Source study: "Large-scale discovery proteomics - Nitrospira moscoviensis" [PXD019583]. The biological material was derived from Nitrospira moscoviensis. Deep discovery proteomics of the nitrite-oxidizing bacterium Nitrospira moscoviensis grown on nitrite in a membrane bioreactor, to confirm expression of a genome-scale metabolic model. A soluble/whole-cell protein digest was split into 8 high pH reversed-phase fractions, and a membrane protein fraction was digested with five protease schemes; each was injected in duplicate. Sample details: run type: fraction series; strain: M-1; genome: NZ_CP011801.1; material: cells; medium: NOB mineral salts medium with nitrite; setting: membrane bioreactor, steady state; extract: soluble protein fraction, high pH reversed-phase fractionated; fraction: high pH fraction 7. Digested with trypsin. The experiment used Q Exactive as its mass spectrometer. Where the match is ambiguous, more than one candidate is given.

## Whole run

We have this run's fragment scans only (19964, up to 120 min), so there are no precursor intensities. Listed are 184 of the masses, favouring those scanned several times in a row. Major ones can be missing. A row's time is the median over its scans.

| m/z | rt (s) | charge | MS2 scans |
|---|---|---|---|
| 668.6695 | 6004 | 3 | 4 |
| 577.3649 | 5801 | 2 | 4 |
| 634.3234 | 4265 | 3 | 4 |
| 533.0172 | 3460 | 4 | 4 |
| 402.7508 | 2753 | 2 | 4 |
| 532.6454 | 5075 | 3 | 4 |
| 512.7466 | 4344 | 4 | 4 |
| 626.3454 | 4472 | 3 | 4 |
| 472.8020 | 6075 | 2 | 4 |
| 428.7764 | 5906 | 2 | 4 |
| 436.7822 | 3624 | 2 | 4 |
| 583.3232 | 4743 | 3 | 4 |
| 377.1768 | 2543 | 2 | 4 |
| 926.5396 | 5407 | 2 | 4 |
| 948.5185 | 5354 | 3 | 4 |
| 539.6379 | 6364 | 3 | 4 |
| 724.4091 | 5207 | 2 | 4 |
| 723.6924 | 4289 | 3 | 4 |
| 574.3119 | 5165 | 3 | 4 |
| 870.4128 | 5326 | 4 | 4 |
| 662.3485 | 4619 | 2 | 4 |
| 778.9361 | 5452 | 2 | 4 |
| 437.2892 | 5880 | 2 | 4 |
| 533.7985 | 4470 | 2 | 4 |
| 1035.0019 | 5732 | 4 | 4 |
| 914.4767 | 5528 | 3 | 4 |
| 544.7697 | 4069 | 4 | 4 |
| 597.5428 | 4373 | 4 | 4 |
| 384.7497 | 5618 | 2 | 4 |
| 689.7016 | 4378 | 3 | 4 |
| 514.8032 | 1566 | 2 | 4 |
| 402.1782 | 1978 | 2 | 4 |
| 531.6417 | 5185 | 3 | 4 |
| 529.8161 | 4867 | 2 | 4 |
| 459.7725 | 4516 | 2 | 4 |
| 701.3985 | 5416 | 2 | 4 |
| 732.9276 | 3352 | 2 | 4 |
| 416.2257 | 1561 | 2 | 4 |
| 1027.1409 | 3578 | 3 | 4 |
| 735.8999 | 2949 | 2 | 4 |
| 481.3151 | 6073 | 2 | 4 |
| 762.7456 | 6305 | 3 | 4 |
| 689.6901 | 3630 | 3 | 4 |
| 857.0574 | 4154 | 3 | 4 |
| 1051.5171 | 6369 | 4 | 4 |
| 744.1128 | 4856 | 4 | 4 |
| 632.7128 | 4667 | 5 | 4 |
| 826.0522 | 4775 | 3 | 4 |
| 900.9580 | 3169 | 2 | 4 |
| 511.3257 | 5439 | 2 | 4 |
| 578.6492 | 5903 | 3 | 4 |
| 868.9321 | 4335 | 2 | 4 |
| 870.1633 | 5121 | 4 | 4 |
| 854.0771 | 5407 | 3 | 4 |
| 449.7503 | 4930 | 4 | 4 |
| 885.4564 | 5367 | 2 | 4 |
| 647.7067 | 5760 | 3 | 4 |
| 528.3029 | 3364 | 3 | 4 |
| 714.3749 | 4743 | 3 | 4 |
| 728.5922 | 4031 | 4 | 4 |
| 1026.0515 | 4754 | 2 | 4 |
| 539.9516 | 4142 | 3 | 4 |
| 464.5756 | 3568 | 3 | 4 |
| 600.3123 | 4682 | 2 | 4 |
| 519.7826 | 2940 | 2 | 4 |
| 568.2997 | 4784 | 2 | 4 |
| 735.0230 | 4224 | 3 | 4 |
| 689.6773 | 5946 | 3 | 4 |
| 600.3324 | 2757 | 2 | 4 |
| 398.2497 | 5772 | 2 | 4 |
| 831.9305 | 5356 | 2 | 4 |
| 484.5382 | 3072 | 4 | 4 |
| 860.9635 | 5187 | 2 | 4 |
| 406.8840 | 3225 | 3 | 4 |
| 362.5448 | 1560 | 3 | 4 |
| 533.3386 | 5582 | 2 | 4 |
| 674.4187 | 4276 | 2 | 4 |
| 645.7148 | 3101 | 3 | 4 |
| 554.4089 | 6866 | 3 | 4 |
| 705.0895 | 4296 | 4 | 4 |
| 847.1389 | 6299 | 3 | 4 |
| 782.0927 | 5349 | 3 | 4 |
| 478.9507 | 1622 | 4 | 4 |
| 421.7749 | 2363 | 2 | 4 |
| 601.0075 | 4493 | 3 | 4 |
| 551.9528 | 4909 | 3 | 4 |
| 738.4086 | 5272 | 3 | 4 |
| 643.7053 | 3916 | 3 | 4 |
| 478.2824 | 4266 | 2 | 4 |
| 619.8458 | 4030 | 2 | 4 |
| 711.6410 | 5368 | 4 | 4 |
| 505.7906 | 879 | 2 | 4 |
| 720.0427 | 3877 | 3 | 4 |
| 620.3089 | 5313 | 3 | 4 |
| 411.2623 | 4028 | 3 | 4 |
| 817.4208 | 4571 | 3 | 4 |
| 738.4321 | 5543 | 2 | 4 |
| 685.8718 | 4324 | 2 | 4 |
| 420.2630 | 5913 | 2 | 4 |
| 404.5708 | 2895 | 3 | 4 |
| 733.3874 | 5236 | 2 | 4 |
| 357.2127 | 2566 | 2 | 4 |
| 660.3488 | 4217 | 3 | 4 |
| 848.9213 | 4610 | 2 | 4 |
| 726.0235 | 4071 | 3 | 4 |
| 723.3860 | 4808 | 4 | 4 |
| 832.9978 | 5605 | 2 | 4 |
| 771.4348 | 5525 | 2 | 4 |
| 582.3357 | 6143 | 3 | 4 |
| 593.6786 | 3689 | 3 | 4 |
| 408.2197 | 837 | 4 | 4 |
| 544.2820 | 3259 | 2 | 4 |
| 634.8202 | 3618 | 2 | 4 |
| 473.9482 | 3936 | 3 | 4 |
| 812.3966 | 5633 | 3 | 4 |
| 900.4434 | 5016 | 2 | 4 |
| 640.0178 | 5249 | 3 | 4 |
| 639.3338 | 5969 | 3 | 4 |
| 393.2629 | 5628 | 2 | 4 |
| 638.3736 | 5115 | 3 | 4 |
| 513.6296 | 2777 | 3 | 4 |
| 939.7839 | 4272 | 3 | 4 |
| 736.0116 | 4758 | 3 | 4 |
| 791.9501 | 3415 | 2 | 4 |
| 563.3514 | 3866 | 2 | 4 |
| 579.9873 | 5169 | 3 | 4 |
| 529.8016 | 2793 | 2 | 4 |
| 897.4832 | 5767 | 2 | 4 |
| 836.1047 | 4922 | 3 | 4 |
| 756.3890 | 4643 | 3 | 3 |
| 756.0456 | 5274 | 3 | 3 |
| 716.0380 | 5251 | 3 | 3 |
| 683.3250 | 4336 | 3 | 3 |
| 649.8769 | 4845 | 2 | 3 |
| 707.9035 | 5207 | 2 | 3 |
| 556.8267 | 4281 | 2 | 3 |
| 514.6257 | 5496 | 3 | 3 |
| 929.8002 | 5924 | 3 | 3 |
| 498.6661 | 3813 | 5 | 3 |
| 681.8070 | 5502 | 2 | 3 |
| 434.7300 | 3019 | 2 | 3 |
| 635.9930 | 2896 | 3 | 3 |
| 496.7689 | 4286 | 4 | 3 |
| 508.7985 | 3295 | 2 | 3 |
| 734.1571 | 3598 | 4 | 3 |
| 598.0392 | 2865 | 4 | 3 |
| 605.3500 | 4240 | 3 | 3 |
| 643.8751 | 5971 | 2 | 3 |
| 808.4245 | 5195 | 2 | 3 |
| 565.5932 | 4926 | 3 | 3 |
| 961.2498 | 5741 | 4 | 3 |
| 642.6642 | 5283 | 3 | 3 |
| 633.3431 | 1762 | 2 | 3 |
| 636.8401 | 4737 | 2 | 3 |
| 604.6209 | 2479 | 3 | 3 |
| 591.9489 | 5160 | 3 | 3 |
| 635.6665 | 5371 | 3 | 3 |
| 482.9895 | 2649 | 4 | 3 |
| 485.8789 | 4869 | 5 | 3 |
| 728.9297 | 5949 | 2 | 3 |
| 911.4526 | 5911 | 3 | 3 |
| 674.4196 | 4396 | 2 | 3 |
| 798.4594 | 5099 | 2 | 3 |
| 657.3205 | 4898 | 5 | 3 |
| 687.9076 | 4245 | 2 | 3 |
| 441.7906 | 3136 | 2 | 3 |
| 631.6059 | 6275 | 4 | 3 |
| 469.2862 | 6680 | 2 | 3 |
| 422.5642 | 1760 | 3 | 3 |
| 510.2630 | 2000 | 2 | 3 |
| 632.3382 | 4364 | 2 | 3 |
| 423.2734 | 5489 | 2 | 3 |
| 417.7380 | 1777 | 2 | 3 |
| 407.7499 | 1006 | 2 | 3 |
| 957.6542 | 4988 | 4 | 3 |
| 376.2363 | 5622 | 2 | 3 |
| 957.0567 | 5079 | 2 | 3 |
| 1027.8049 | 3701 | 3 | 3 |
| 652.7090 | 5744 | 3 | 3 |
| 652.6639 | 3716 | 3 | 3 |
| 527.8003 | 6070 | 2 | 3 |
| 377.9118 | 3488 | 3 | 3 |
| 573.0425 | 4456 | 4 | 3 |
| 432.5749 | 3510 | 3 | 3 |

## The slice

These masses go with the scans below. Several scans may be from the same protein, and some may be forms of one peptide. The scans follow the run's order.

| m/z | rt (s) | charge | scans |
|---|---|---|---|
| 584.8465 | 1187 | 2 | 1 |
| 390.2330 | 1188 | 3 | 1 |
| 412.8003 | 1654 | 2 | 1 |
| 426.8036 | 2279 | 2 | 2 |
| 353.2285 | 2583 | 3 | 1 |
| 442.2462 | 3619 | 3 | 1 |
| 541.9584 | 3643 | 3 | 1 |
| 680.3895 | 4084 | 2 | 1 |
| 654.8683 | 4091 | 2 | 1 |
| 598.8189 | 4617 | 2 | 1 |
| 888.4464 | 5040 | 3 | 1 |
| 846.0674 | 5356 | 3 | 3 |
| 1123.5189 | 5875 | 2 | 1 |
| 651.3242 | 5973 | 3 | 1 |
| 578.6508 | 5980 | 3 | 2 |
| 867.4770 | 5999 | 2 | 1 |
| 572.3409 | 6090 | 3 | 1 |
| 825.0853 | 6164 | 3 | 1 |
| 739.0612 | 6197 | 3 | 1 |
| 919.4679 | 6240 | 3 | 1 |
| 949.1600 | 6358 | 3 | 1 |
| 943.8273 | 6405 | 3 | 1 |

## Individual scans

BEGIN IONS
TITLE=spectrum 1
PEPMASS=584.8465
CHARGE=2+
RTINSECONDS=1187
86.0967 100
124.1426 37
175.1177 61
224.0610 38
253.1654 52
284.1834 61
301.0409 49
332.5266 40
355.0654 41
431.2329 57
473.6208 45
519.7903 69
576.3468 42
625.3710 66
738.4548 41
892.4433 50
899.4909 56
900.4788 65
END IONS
Putative peptide: LRQNLIAQGR
Confidence: good, 90%
From: Na+-translocating membrane potential-generating system MpsC domain-containing protein (NITMOv2_4852, A0A0K2GJU0)
Annotated peaks: 175.1177 y1 +R; 431.2329 y4 +AQG; 899.4909 y8; 625.3710 b5; 738.4548 b6 +I; 519.7903 y9-NH3++; 253.1654 b2-NH3; 86.0967 imm L/I

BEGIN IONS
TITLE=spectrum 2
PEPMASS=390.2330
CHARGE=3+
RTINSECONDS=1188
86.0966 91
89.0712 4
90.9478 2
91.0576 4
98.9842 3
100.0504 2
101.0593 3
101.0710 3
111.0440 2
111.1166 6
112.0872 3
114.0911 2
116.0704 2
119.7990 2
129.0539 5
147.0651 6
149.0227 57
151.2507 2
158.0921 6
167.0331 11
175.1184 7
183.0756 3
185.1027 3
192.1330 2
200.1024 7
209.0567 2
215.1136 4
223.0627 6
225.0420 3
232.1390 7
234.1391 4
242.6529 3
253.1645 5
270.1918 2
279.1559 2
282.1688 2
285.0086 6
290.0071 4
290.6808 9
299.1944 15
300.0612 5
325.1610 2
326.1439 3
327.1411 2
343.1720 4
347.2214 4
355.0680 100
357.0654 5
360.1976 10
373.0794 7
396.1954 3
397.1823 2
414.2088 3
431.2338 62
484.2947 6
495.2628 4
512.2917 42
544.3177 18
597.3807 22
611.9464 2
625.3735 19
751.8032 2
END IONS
The same neutral mass as scan 1, in a different charge state and at about the same time. Recurring here: that scan's b5, y1 and y4.
Putative peptide: LRQNLIAQGR
Confidence: firm, 99%
From: Na+-translocating membrane potential-generating system MpsC domain-containing protein (NITMOv2_4852, A0A0K2GJU0)
Annotated peaks: 175.1184 y1 +R; 232.1390 y2 +G; 360.1976 y3 +Q; 431.2338 y4 +A; 544.3177 y5 +I; 270.1918 b2 +LR; 512.2917 b4 +QN; 625.3735 b5 +L; 158.0921 y1-NH3; 215.1136 y2-NH3; 343.1720 y3-NH3; 414.2088 y4-NH3; 253.1645 b2-NH3; 495.2628 b4-NH3; 484.2947 a4; 597.3807 a5; 200.1024 internal-AQ; 86.0966 imm L/I; 101.0710 imm Q; 112.0872 imm R-NH3

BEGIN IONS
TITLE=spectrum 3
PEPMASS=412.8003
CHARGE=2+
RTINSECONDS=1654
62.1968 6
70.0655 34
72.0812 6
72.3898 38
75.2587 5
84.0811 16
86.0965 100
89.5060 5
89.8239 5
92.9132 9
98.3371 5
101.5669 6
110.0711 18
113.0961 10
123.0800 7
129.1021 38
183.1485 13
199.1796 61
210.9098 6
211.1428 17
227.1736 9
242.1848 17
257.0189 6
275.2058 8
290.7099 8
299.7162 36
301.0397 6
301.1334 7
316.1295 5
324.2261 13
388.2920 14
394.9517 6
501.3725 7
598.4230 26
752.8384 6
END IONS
Putative peptide: LLPILKK
Confidence: good, 95%
From: DNA gyrase subunit B (gyrB, A0A0K2G792)
Annotated peaks: 275.2058 y2 +KK; 388.2920 y3 +L; 501.3725 y4 +I; 598.4230 y5 +P; 299.7162 y5++; 227.1736 b2 +LL; 324.2261 b3 +P; 129.1021 y1-H2O; 199.1796 a2; 183.1485 internal-LP-CO; 211.1428 internal-LP; 242.1848 internal-LK; 70.0655 imm P; 84.0811 imm K-NH3; 86.0965 imm L/I

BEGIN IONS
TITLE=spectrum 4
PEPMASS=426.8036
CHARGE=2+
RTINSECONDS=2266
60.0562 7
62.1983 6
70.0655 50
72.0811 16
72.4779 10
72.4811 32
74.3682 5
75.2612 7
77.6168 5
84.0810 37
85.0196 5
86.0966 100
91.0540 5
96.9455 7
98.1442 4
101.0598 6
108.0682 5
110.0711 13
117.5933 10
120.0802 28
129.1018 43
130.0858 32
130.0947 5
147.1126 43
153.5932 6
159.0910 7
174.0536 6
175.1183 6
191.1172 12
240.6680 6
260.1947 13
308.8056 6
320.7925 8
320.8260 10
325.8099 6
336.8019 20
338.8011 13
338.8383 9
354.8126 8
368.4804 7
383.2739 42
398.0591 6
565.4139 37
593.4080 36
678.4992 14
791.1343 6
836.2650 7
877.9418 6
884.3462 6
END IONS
Putative peptide: RLLPILK
Confidence: good, 90%
From: DNA gyrase subunit B (gyrB, A0A0K2G792)
Annotated peaks: 147.1126 y1 +K; 260.1947 y2 +L; 383.2739 b3 +RLL; 240.6680 b4++ +P; 593.4080 b5 +I; 129.1018 y1-H2O; 130.0858 y1-NH3; 565.4139 a5; 70.0655 imm P; 84.0810 imm K-NH3; 86.0966 imm L/I

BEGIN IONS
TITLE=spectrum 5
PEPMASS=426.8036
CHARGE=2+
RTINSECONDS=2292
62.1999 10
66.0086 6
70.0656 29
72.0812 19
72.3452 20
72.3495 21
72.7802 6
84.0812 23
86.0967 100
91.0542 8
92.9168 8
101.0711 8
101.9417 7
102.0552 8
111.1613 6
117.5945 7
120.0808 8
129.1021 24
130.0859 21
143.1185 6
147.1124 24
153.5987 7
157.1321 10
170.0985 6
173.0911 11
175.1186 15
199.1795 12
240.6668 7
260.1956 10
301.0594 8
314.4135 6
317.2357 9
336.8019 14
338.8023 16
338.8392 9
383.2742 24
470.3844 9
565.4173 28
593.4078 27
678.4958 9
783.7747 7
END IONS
Same precursor as scan 4 and at about the same time. The peaks in common include that scan's b3, b4++, b5, y1 and y2.
Putative peptide: RLLPILK
Confidence: good, 90%
From: DNA gyrase subunit B (gyrB, A0A0K2G792)
Annotated peaks: 147.1124 y1 +K; 260.1956 y2 +L; 383.2742 b3 +RLL; 240.6668 b4++ +P; 593.4078 b5 +I; 129.1021 y1-H2O; 130.0859 y1-NH3; 565.4173 a5; 70.0656 imm P; 84.0812 imm K-NH3; 86.0967 imm L/I

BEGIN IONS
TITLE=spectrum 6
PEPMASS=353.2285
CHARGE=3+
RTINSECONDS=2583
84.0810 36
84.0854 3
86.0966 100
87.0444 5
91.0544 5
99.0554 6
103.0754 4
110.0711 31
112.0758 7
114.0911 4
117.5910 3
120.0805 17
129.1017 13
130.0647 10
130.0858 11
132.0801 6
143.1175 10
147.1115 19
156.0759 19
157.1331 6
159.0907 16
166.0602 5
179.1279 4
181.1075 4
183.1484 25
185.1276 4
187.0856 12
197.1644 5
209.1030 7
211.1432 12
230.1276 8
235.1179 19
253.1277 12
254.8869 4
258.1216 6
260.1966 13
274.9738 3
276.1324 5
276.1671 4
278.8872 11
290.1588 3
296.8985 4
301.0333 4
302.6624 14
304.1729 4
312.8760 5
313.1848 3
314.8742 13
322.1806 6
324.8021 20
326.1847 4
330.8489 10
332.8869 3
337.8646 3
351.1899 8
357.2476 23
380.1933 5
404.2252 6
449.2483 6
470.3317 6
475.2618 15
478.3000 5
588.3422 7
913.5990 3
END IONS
Putative peptide: KFQAILPLK
Confidence: firm, 99%
From: DNA gyrase subunit B (gyrB, A0A0K2G792)
Annotated peaks: 147.1115 y1 +K; 260.1966 y2 +L; 357.2476 y3 +P; 179.1279 y3++; 470.3317 y4 +L; 276.1671 b2 +KF; 404.2252 b3 +Q; 475.2618 b4 +A; 588.3422 b5 +I; 129.1017 y1-H2O; 130.0858 y1-NH3; 313.1848 internal-QAI; 84.0810 imm K-NH3; 86.0966 imm L/I; 120.0805 imm F

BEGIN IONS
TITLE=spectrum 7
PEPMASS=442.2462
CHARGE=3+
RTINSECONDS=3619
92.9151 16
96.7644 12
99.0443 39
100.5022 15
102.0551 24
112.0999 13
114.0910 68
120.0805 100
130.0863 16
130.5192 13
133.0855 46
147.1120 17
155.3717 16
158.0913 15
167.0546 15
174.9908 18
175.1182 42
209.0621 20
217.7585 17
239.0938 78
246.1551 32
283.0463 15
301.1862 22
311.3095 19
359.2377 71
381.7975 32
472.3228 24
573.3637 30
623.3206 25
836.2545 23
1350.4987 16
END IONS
Putative peptide: KM[Oxidation]ISFETLLAR
Confidence: firm, 99%
From: DNA gyrase subunit B (gyrB, A0A0K2G792)
Annotated peaks: 175.1182 y1 +R; 246.1551 y2 +A; 359.2377 y3 +L; 472.3228 y4 +L; 573.3637 y5 +T; 623.3206 b5; 158.0913 y1-NH3; 102.0551 imm E; 120.0805 imm F

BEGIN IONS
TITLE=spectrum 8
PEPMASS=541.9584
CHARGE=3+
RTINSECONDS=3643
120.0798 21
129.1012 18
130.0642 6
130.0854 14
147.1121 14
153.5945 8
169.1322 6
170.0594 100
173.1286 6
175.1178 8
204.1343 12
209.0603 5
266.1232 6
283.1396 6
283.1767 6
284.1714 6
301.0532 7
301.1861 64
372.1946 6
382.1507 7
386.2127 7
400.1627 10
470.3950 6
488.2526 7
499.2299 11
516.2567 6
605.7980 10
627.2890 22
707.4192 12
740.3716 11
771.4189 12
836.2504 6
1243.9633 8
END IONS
Putative peptide: HFDVQLIGGM[Oxidation]ILHK
Confidence: firm, 99%
From: Protein translocase subunit SecA (secA, A0A0K2G7Q5)
Annotated peaks: 147.1121 y1 +K; 284.1714 y2 +H; 771.4189 y7; 386.2127 y7++; 400.1627 b3 +HFD; 499.2299 b4 +V; 627.2890 b5 +Q; 740.3716 b6 +L; 129.1012 y1-H2O; 130.0854 y1-NH3; 707.4192 y7-CH4SO; 382.1507 b3-H2O; 605.7980 b11-NH3++; 120.0798 imm F

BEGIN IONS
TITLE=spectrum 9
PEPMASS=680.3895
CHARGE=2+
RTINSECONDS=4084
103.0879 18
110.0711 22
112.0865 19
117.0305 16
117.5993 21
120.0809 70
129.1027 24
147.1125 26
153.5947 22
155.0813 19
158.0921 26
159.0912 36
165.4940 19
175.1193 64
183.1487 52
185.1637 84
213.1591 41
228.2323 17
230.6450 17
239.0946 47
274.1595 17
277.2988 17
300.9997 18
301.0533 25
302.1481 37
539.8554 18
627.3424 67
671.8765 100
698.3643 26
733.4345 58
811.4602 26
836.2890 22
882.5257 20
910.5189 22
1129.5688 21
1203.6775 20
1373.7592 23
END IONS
Putative peptide: RLIEDAIVAFGR
Confidence: good, 90%
From: Putative oxidoreductase (NITMOv2_0018, A0A0K2G7A5)
Annotated peaks: 175.1193 y1 +R; 733.4345 y7; 1203.6775 y11; 627.3424 b5; 811.4602 b7 +AI; 910.5189 b8 +V; 158.0921 y1-NH3; 671.8765 precursor-NH3++; 112.0865 imm R-NH3; 120.0809 imm F

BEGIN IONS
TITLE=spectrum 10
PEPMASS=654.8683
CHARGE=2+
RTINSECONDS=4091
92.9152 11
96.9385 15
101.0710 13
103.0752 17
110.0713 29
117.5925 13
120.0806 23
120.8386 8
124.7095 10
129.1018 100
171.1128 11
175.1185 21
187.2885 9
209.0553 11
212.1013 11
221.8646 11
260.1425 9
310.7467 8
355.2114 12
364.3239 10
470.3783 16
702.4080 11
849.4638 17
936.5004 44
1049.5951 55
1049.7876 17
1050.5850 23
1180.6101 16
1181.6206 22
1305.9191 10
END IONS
Putative peptide: KMISFETLLAR
Confidence: good, 90%
From: DNA gyrase subunit B (gyrB, A0A0K2G792)
Annotated peaks: 175.1185 y1 +R; 702.4080 y6; 936.5004 y8 +SF; 1049.5951 y9 +I; 260.1425 b2 +KM; 355.2114 b3-H2O; 120.0806 imm F

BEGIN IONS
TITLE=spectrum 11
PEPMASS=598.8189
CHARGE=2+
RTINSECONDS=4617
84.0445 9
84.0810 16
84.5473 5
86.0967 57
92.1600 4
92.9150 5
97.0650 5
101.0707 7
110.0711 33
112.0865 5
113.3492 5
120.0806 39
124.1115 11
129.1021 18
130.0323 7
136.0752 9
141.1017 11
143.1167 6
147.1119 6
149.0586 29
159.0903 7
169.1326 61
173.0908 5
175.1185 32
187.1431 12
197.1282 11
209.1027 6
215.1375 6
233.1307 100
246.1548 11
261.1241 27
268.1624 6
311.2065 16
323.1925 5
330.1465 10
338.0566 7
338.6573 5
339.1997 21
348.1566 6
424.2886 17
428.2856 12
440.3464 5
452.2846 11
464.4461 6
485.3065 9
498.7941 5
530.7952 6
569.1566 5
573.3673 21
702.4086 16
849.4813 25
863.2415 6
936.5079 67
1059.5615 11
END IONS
Relative to scan 7, the neutral mass is about 128.09 Da lighter. The peaks in common include scan 7's y1, y2 and y5.
Putative peptide: M[Oxidation]ISFETLLAR
Confidence: firm, 99%
From: DNA gyrase subunit B (gyrB, A0A0K2G792)
Annotated peaks: 175.1185 y1 +R; 246.1548 y2 +A; 573.3673 y5 +TLL; 702.4086 y6 +E; 849.4813 y7 +F; 936.5079 y8 +S; 261.1241 b2 +M[Oxidation]I; 348.1566 b3 +S; 197.1282 b2-CH4SO; 330.1465 b3-H2O; 233.1307 a2; 187.1431 internal-TL-CO; 215.1375 internal-TL; 84.0445 imm E-H2O; 86.0967 imm L/I; 112.0865 imm R-NH3; 120.0806 imm F

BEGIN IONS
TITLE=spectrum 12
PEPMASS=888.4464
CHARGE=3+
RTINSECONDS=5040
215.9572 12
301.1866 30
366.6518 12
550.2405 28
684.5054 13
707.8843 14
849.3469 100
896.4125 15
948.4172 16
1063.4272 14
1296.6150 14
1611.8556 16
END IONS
Putative peptide: GLGTLGAYKPWLTIQDVPSDGC[Carbamidomethyl]ASR selected as M+1
Confidence: tentative, 60%
Alternatives: none of these (tentative, 40%)
From: Tn7-like transposition protein A (NITMOv2_4280, A0A0K2GJ44), if the peptide is right
Annotated peaks: 550.2405 y5; 849.3469 y8 +PSD; 948.4172 y9 +V; 1063.4272 y10 +D

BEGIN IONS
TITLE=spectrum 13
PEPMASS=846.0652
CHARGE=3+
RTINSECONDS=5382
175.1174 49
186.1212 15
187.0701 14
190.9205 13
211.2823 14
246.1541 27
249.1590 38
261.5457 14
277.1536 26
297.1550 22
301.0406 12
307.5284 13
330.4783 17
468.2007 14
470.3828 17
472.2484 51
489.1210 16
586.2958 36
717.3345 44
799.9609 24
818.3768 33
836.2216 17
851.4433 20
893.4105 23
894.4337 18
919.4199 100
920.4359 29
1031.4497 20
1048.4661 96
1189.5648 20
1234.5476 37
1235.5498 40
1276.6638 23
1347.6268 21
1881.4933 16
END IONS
Putative peptide: YKGLGEMNPAQLWETTMNPEAR
Confidence: firm, 99%
From: DNA gyrase subunit B (gyrB, A0A0K2G792)
Annotated peaks: 175.1174 y1 +R; 246.1541 y2 +A; 472.2484 y4 +PE; 586.2958 y5 +N; 717.3345 y6 +M; 818.3768 y7 +T; 919.4199 y8 +T; 1048.4661 y9 +E; 1234.5476 y10 +W; 1347.6268 y11 +L; 893.4105 b8; 1189.5648 b11 +PAQ; 1031.4497 y9-NH3; 186.1212 internal-KG; 187.0701 internal-GE; 297.1550 internal-PAQ; 1235.5498 y10 M+1

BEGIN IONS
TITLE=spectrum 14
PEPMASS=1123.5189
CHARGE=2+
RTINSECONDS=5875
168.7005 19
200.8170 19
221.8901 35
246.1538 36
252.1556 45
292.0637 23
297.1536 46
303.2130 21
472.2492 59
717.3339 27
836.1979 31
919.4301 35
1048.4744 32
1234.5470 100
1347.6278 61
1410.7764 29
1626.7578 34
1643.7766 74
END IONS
Putative peptide: GLGEMNPAQLWETTMNPEAR selected as M+1
Confidence: good, 90%
From: DNA gyrase subunit B (gyrB, A0A0K2G792)
Annotated peaks: 246.1538 y2 +AR; 472.2492 y4 +PE; 717.3339 y6 +MN; 919.4301 y8 +TT; 1048.4744 y9 +E; 1234.5470 y10 +W; 1347.6278 y11 +L; 1643.7766 y14 +PAQ; 1626.7578 y14-NH3; 297.1536 internal-PAQ

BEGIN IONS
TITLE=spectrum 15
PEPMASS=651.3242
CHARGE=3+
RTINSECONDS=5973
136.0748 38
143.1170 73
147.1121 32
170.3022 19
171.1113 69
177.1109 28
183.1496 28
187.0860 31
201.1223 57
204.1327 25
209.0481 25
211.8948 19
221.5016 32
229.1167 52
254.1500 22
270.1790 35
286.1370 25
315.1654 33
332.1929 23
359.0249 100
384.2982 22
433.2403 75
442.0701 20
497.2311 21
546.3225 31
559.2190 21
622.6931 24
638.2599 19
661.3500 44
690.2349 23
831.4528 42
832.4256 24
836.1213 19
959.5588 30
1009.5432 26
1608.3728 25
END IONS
Putative peptide: GLVEMMQGQFGLDITQGK
Confidence: firm, 99%
From: Protein translocase subunit SecA (secA, A0A0K2G7Q5)
Annotated peaks: 147.1121 y1 +K; 204.1327 y2 +G; 332.1929 y3 +Q; 433.2403 y4 +T; 546.3225 y5 +I; 661.3500 y6 +D; 831.4528 y8 +GL; 171.1113 b2 +GL; 270.1790 b3 +V; 315.1654 y3-NH3; 143.1170 a2; 286.1370 internal-GLD

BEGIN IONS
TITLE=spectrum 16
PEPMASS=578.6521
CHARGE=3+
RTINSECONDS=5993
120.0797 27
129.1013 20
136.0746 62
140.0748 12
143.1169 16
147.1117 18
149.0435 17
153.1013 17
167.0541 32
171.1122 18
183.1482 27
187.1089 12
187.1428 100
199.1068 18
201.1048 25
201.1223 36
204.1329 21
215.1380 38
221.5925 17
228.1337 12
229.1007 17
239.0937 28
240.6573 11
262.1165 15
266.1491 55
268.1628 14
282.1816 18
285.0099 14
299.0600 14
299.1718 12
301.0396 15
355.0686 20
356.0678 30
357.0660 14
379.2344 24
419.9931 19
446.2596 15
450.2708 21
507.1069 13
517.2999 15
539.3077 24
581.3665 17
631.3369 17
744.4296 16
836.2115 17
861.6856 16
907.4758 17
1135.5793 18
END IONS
Putative peptide: TLVATLPMYLNALEGK
Confidence: firm, 99%
From: Protein translocase subunit SecA (secA, A0A0K2G7Q5)
Annotated peaks: 147.1117 y1 +K; 204.1329 y2 +G; 446.2596 y4 +LE; 517.2999 y5 +A; 631.3369 y6 +N; 744.4296 y7 +L; 907.4758 y8 +Y; 1135.5793 y10 +PM; 215.1380 b2 +TL; 129.1013 y1-H2O; 187.1089 y2-NH3; 581.3665 b6-H2O; 187.1428 a2; 299.1718 internal-LNA; 136.0746 imm Y

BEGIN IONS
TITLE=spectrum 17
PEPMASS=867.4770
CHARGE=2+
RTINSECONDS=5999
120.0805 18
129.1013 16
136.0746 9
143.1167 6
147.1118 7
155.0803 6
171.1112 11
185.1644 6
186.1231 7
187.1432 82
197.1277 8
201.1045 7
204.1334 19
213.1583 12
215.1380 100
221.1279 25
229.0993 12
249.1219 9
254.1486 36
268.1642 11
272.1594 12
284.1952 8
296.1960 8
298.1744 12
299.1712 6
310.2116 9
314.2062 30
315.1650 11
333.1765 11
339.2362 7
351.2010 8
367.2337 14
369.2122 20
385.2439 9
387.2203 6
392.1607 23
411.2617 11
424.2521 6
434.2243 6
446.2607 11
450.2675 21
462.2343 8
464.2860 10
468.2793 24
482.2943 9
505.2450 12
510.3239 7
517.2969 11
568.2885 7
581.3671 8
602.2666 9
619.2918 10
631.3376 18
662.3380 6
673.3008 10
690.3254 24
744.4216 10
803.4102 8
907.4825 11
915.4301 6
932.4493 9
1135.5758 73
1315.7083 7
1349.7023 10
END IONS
Same neutral mass as scan 16, in a different charge state and at about the same time. Recurring here: that scan's y1, y2, y4, y5, y6, y7, y8 and y10.
Putative peptide: TLVATLPMYLNALEGK
Confidence: firm, 99%
From: Protein translocase subunit SecA (secA, A0A0K2G7Q5)
Annotated peaks: 147.1118 y1 +K; 204.1334 y2 +G; 333.1765 y3 +E; 446.2607 y4 +L; 517.2969 y5 +A; 631.3376 y6 +N; 744.4216 y7 +L; 907.4825 y8 +Y; 1135.5758 y10 +PM; 568.2885 y10++; 1349.7023 y12 +TL; 215.1380 b2 +TL; 314.2062 b3 +V; 385.2439 b4 +A; 129.1013 y1-H2O; 186.1231 y2-H2O; 315.1650 y3-H2O; 197.1277 b2-H2O; 296.1960 b3-H2O; 367.2337 b4-H2O; 468.2793 b5-H2O; 581.3671 b6-H2O; 187.1432 a2; 143.1167 internal-VA-CO; 171.1112 internal-VA; 185.1644 internal-LV-CO; 201.1045 internal-PM-CO; 213.1583 internal-LV; 229.0993 internal-PM; 254.1486 internal-VAT-H2O; 272.1594 internal-VAT; 284.1952 internal-LVA; 299.1712 internal-LNA; 392.1607 internal-PMY; 462.2343 internal-YLNA; 505.2450 internal-LPMY; 619.2918 internal-PMYLN; 690.3254 internal-PMYLNA; 136.0746 imm Y

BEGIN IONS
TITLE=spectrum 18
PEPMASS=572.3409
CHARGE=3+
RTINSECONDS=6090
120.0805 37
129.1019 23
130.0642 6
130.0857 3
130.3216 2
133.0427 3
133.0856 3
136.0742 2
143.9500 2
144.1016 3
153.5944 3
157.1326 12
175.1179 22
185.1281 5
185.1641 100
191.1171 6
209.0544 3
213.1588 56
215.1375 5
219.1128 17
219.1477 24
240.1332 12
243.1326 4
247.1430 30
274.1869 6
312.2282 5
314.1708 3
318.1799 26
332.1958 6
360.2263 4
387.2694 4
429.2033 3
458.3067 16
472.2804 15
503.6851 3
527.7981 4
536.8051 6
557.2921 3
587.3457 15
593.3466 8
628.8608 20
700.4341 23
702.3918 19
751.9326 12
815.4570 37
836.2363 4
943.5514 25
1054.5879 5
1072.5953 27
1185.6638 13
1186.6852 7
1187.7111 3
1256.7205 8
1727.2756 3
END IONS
Putative peptide: VIVFALEKDLEALVR
Confidence: firm, 99%
From: Na+-translocating membrane potential-generating system MpsC domain-containing protein (NITMOv2_4852, A0A0K2GJU0)
Annotated peaks: 175.1179 y1 +R; 274.1869 y2 +V; 387.2694 y3 +L; 458.3067 y4 +A; 587.3457 y5 +E; 700.4341 y6 +L; 815.4570 y7 +D; 943.5514 y8 +K; 472.2804 y8++; 1072.5953 y9 +E; 536.8051 y9++; 1185.6638 y10 +L; 593.3466 y10++; 1256.7205 y11 +A; 628.8608 y11++; 702.3918 y12++ +F; 751.9326 y13++ +V; 213.1588 b2 +VI; 312.2282 b3 +V; 1054.5879 y9-H2O; 527.7981 y9-H2O++; 185.1641 a2; 157.1326 internal-AL-CO; 185.1281 internal-AL; 191.1171 internal-FA-CO; 215.1375 internal-LE-CO; 219.1128 internal-FA; 219.1477 internal-VF-CO; 243.1326 internal-LE; 247.1430 internal-VF; 314.1708 internal-ALE; 318.1799 internal-VFA; 332.1958 internal-FAL; 360.2263 internal-IVF; 120.0805 imm F

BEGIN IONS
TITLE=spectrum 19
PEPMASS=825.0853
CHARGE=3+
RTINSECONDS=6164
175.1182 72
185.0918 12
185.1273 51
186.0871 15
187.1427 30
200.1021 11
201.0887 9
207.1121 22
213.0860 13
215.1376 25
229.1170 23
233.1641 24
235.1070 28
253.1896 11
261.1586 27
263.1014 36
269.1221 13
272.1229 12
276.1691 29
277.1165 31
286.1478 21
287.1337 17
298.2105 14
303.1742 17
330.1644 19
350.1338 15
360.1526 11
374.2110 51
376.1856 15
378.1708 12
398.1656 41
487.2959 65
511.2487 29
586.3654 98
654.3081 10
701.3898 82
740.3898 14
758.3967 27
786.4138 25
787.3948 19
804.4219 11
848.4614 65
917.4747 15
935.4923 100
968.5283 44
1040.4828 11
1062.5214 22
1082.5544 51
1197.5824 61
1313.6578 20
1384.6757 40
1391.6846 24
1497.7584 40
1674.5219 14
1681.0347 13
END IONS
Putative peptide: FKPDGQIFETLDFSFDVLAQR
Confidence: firm, 99%
From: DNA gyrase subunit B (gyrB, A0A0K2G792)
Annotated peaks: 175.1182 y1 +R; 303.1742 y2 +Q; 374.2110 y3 +A; 487.2959 y4 +L; 586.3654 y5 +V; 701.3898 y6 +D; 848.4614 y7 +F; 935.4923 y8 +S; 1082.5544 y9 +F; 1197.5824 y10 +D; 276.1691 b2 +FK; 786.4138 b7; 1062.5214 b9 +FE; 1391.6846 b12 +TLD; 286.1478 y2-NH3; 917.4747 y8-H2O; 185.0918 internal-PD-CO; 185.1273 internal-LA; 186.0871 internal-GQ; 187.1427 internal-TL-CO; 200.1021 internal-AQ; 207.1121 internal-FS-CO; 213.0860 internal-PD; 215.1376 internal-TL; 229.1170 internal-LD; 233.1641 internal-IF-CO; 235.1070 internal-FS; 261.1586 internal-IF; 263.1014 internal-DF; 277.1165 internal-FE; 330.1644 internal-TLD; 350.1338 internal-DFS; 376.1856 internal-LDF; 398.1656 internal-PDGQ; 511.2487 internal-PDGQI

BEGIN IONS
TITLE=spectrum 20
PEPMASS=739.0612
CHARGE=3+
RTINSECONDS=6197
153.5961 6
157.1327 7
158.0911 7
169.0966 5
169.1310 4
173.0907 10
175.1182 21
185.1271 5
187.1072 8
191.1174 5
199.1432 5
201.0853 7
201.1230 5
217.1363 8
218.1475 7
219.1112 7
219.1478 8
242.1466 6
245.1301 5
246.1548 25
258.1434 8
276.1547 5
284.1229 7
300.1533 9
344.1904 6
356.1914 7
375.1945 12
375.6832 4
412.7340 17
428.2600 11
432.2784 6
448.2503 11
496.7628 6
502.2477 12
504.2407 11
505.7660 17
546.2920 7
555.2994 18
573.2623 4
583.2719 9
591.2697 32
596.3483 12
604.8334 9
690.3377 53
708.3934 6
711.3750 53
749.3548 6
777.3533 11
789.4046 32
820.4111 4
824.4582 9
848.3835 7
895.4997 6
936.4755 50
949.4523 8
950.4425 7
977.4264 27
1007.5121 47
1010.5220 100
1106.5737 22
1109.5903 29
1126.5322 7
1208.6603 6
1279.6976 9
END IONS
Putative peptide: RLGTPADIADVVAFVVSEEAR
Confidence: firm, 99%
From: Putative oxidoreductase (NITMOv2_0018, A0A0K2G7A5)
Annotated peaks: 175.1182 y1 +R; 246.1548 y2 +A; 375.1945 y3 +E; 504.2407 y4 +E; 591.2697 y5 +S; 690.3377 y6 +V; 789.4046 y7 +V; 936.4755 y8 +F; 1007.5121 y9 +A; 1106.5737 y10 +V; 428.2600 b4; 596.3483 b6 +PA; 711.3750 b7 +D; 356.1914 b7++; 824.4582 b8 +I; 412.7340 b8++; 895.4997 b9 +A; 448.2503 b9++; 1010.5220 b10 +D; 505.7660 b10++; 1109.5903 b11 +V; 555.2994 b11++; 1208.6603 b12 +V; 604.8334 b12++; 1279.6976 b13 +A; 158.0911 y1-NH3; 573.2623 y5-H2O; 496.7628 b10-H2O++; 546.2920 b11-H2O++; 157.1327 internal-IA-CO; 169.0966 internal-PA; 173.0907 internal-EA-CO; 185.1271 internal-IA; 187.1072 internal-VS; 191.1174 internal-AF-CO; 199.1432 internal-VV; 201.0853 internal-EA; 219.1112 internal-AF; 284.1229 internal-PAD; 300.1533 internal-ADI; 583.2719 internal-PADIAD

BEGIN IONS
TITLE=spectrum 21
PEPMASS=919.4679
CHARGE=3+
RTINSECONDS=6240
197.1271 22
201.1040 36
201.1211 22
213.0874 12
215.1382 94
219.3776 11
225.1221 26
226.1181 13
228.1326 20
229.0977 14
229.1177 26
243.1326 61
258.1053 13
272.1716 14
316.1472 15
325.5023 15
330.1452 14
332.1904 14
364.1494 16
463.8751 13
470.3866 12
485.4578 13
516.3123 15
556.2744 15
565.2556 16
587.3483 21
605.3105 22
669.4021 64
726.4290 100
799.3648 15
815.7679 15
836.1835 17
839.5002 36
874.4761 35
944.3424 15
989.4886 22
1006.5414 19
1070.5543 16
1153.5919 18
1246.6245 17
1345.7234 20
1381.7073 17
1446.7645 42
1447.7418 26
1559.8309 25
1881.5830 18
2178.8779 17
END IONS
Putative peptide: ELFPMTTDFLITVEKDGVLMEVAR selected as M+2
Confidence: good, 90%
From: Tn7-like transposition protein A (NITMOv2_4280, A0A0K2GJ44)
Annotated peaks: 605.3105 y5; 874.4761 y8 +GVL; 989.4886 y9 +D; 1246.6245 y11 +EK; 1345.7234 y12 +V; 1446.7645 y13 +T; 1559.8309 y14 +I; 243.1326 b2 +EL; 225.1221 b2-H2O; 215.1382 a2; 330.1452 internal-PMT; 364.1494 internal-TDF

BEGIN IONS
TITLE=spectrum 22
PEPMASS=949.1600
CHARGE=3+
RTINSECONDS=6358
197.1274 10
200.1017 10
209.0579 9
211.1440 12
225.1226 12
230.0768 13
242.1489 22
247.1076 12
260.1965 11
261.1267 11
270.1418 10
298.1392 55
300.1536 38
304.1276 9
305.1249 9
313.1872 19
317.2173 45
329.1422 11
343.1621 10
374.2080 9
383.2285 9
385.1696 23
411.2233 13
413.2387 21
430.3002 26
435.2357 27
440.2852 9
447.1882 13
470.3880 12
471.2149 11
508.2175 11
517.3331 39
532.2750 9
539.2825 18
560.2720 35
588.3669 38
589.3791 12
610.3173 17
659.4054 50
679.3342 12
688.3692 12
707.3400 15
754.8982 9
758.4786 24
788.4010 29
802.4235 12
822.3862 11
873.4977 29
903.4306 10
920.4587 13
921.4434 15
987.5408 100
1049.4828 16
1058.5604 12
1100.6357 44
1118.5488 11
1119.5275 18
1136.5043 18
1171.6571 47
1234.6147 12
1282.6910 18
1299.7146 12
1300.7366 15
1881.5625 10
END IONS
Putative peptide: ADILM[Oxidation]FNVESPAELQAINDVAASLGLK
Confidence: firm, 99%
From: Diaminopimelate decarboxylase (lysA, A0A0K2G781)
Annotated peaks: 260.1965 y2 +LK; 317.2173 y3 +G; 430.3002 y4 +L; 517.3331 y5 +S; 588.3669 y6 +A; 659.4054 y7 +A; 758.4786 y8 +V; 873.4977 y9 +D; 987.5408 y10 +N; 1100.6357 y11 +I; 1171.6571 y12 +A; 1299.7146 y13 +Q; 300.1536 b3 +ADI; 413.2387 b4 +L; 560.2720 b5 +M[Oxidation]; 707.3400 b6 +F; 920.4587 b8 +NV; 1049.4828 b9 +E; 1282.6910 y13-NH3; 903.4306 b8-NH3; 532.2750 a5; 200.1017 internal-QA; 230.0768 internal-ND; 242.1489 internal-LQ; 261.1267 internal-LM[Oxidation]; 298.1392 internal-PAE; 313.1872 internal-LQA; 329.1422 internal-NDV; 343.1621 internal-NVE; 374.2080 internal-ILM[Oxidation]; 385.1696 internal-ESPA; 411.2233 internal-PAEL; 508.2175 internal-M[Oxidation]FNV; 539.2825 internal-PAELQ; 610.3173 internal-PAELQA

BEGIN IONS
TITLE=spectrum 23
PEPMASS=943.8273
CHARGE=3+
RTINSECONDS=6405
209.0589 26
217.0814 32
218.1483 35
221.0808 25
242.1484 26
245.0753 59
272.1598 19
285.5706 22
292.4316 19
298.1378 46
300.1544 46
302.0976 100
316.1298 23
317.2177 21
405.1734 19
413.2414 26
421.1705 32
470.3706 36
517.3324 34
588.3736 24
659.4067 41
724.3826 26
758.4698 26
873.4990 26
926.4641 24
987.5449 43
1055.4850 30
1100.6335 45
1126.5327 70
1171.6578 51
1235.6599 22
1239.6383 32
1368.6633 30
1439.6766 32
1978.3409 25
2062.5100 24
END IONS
Against scan 22, this peptide measures about 16.00 Da lighter. Shared peaks include scan 22's y5, y6, y7, y8, y9, y10, y11 and y12.
Putative peptide: ADILMFNVESPAELQAINDVAASLGLK
Confidence: good, 90%
From: Diaminopimelate decarboxylase (lysA, A0A0K2G781)
Annotated peaks: 317.2177 y3 +GLK; 517.3324 y5 +SL; 588.3736 y6 +A; 659.4067 y7 +A; 758.4698 y8 +V; 873.4990 y9 +D; 987.5449 y10 +N; 1100.6335 y11 +I; 1171.6578 y12 +A; 300.1544 b3 +ADI; 413.2414 b4 +L; 272.1598 a3; 242.1484 internal-VAA; 298.1378 internal-PAE

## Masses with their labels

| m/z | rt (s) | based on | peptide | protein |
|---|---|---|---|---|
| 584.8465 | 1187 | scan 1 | LRQNLIAQGR | Na+-translocating membrane potential-generating system MpsC domain-containing protein (A0A0K2GJU0) |
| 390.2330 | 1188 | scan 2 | LRQNLIAQGR | Na+-translocating membrane potential-generating system MpsC domain-containing protein (A0A0K2GJU0) |
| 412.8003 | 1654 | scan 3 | LLPILKK | gyrB |
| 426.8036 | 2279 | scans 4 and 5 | RLLPILK | gyrB |
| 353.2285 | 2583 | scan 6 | KFQAILPLK | gyrB |
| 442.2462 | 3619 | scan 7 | KM[Oxidation]ISFETLLAR | gyrB |
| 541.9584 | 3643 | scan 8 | HFDVQLIGGM[Oxidation]ILHK | secA |
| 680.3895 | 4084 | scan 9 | RLIEDAIVAFGR | Putative oxidoreductase (A0A0K2G7A5) |
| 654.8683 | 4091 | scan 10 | KMISFETLLAR | gyrB |
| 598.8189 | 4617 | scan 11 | M[Oxidation]ISFETLLAR | gyrB |
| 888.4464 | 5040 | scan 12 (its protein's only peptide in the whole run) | GLGTLGAYKPWLTIQDVPSDGC[Carbamidomethyl]ASR selected as M+1 (uncertain) | Tn7-like transposition protein A (A0A0K2GJ44), if the peptide is right (rests on one peptide) |
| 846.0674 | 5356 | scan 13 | YKGLGEMNPAQLWETTMNPEAR | gyrB |
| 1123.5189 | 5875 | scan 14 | GLGEMNPAQLWETTMNPEAR selected as M+1 | gyrB |
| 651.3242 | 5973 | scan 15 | GLVEMMQGQFGLDITQGK | secA |
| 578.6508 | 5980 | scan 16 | TLVATLPMYLNALEGK | secA |
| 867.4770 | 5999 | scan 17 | TLVATLPMYLNALEGK | secA |
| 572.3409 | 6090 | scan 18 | VIVFALEKDLEALVR | Na+-translocating membrane potential-generating system MpsC domain-containing protein (A0A0K2GJU0) |
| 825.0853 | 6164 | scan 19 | FKPDGQIFETLDFSFDVLAQR | gyrB |
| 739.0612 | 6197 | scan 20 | RLGTPADIADVVAFVVSEEAR | Putative oxidoreductase (A0A0K2G7A5) |
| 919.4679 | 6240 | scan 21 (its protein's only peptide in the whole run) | ELFPMTTDFLITVEKDGVLMEVAR selected as M+2 | Tn7-like transposition protein A (A0A0K2GJ44) (rests on one peptide) |
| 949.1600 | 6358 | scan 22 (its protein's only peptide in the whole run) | ADILM[Oxidation]FNVESPAELQAINDVAASLGLK | lysA (rests on one peptide) |
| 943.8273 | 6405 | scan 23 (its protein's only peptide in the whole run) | ADILMFNVESPAELQAINDVAASLGLK | lysA (rests on one peptide) |

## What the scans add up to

- Scans 1, 2 and 18: 2 peptides of Na+-translocating membrane potential-generating system MpsC domain-containing protein (NITMOv2_4852, A0A0K2GJU0). These scans cover residues 70-79 and 109-123 of its 123 residues.
- Scans 3, 4, 5, 6, 7, 10, 11, 13, 14 and 19: 8 peptides of DNA gyrase subunit B (gyrB, A0A0K2G792). These scans cover residues 178-198, 447-455, 597-614 and 757-778 of its 822 residues.
- Scans 8, 15, 16 and 17: 3 peptides of Protein translocase subunit SecA (secA, A0A0K2G7Q5). These scans cover residues 83-96, 109-124 and 714-731 of its 907 residues.
- Scans 9 and 20: 2 peptides of Putative oxidoreductase (NITMOv2_0018, A0A0K2G7A5). These scans cover residues 73-84 and 208-228 of its 243 residues.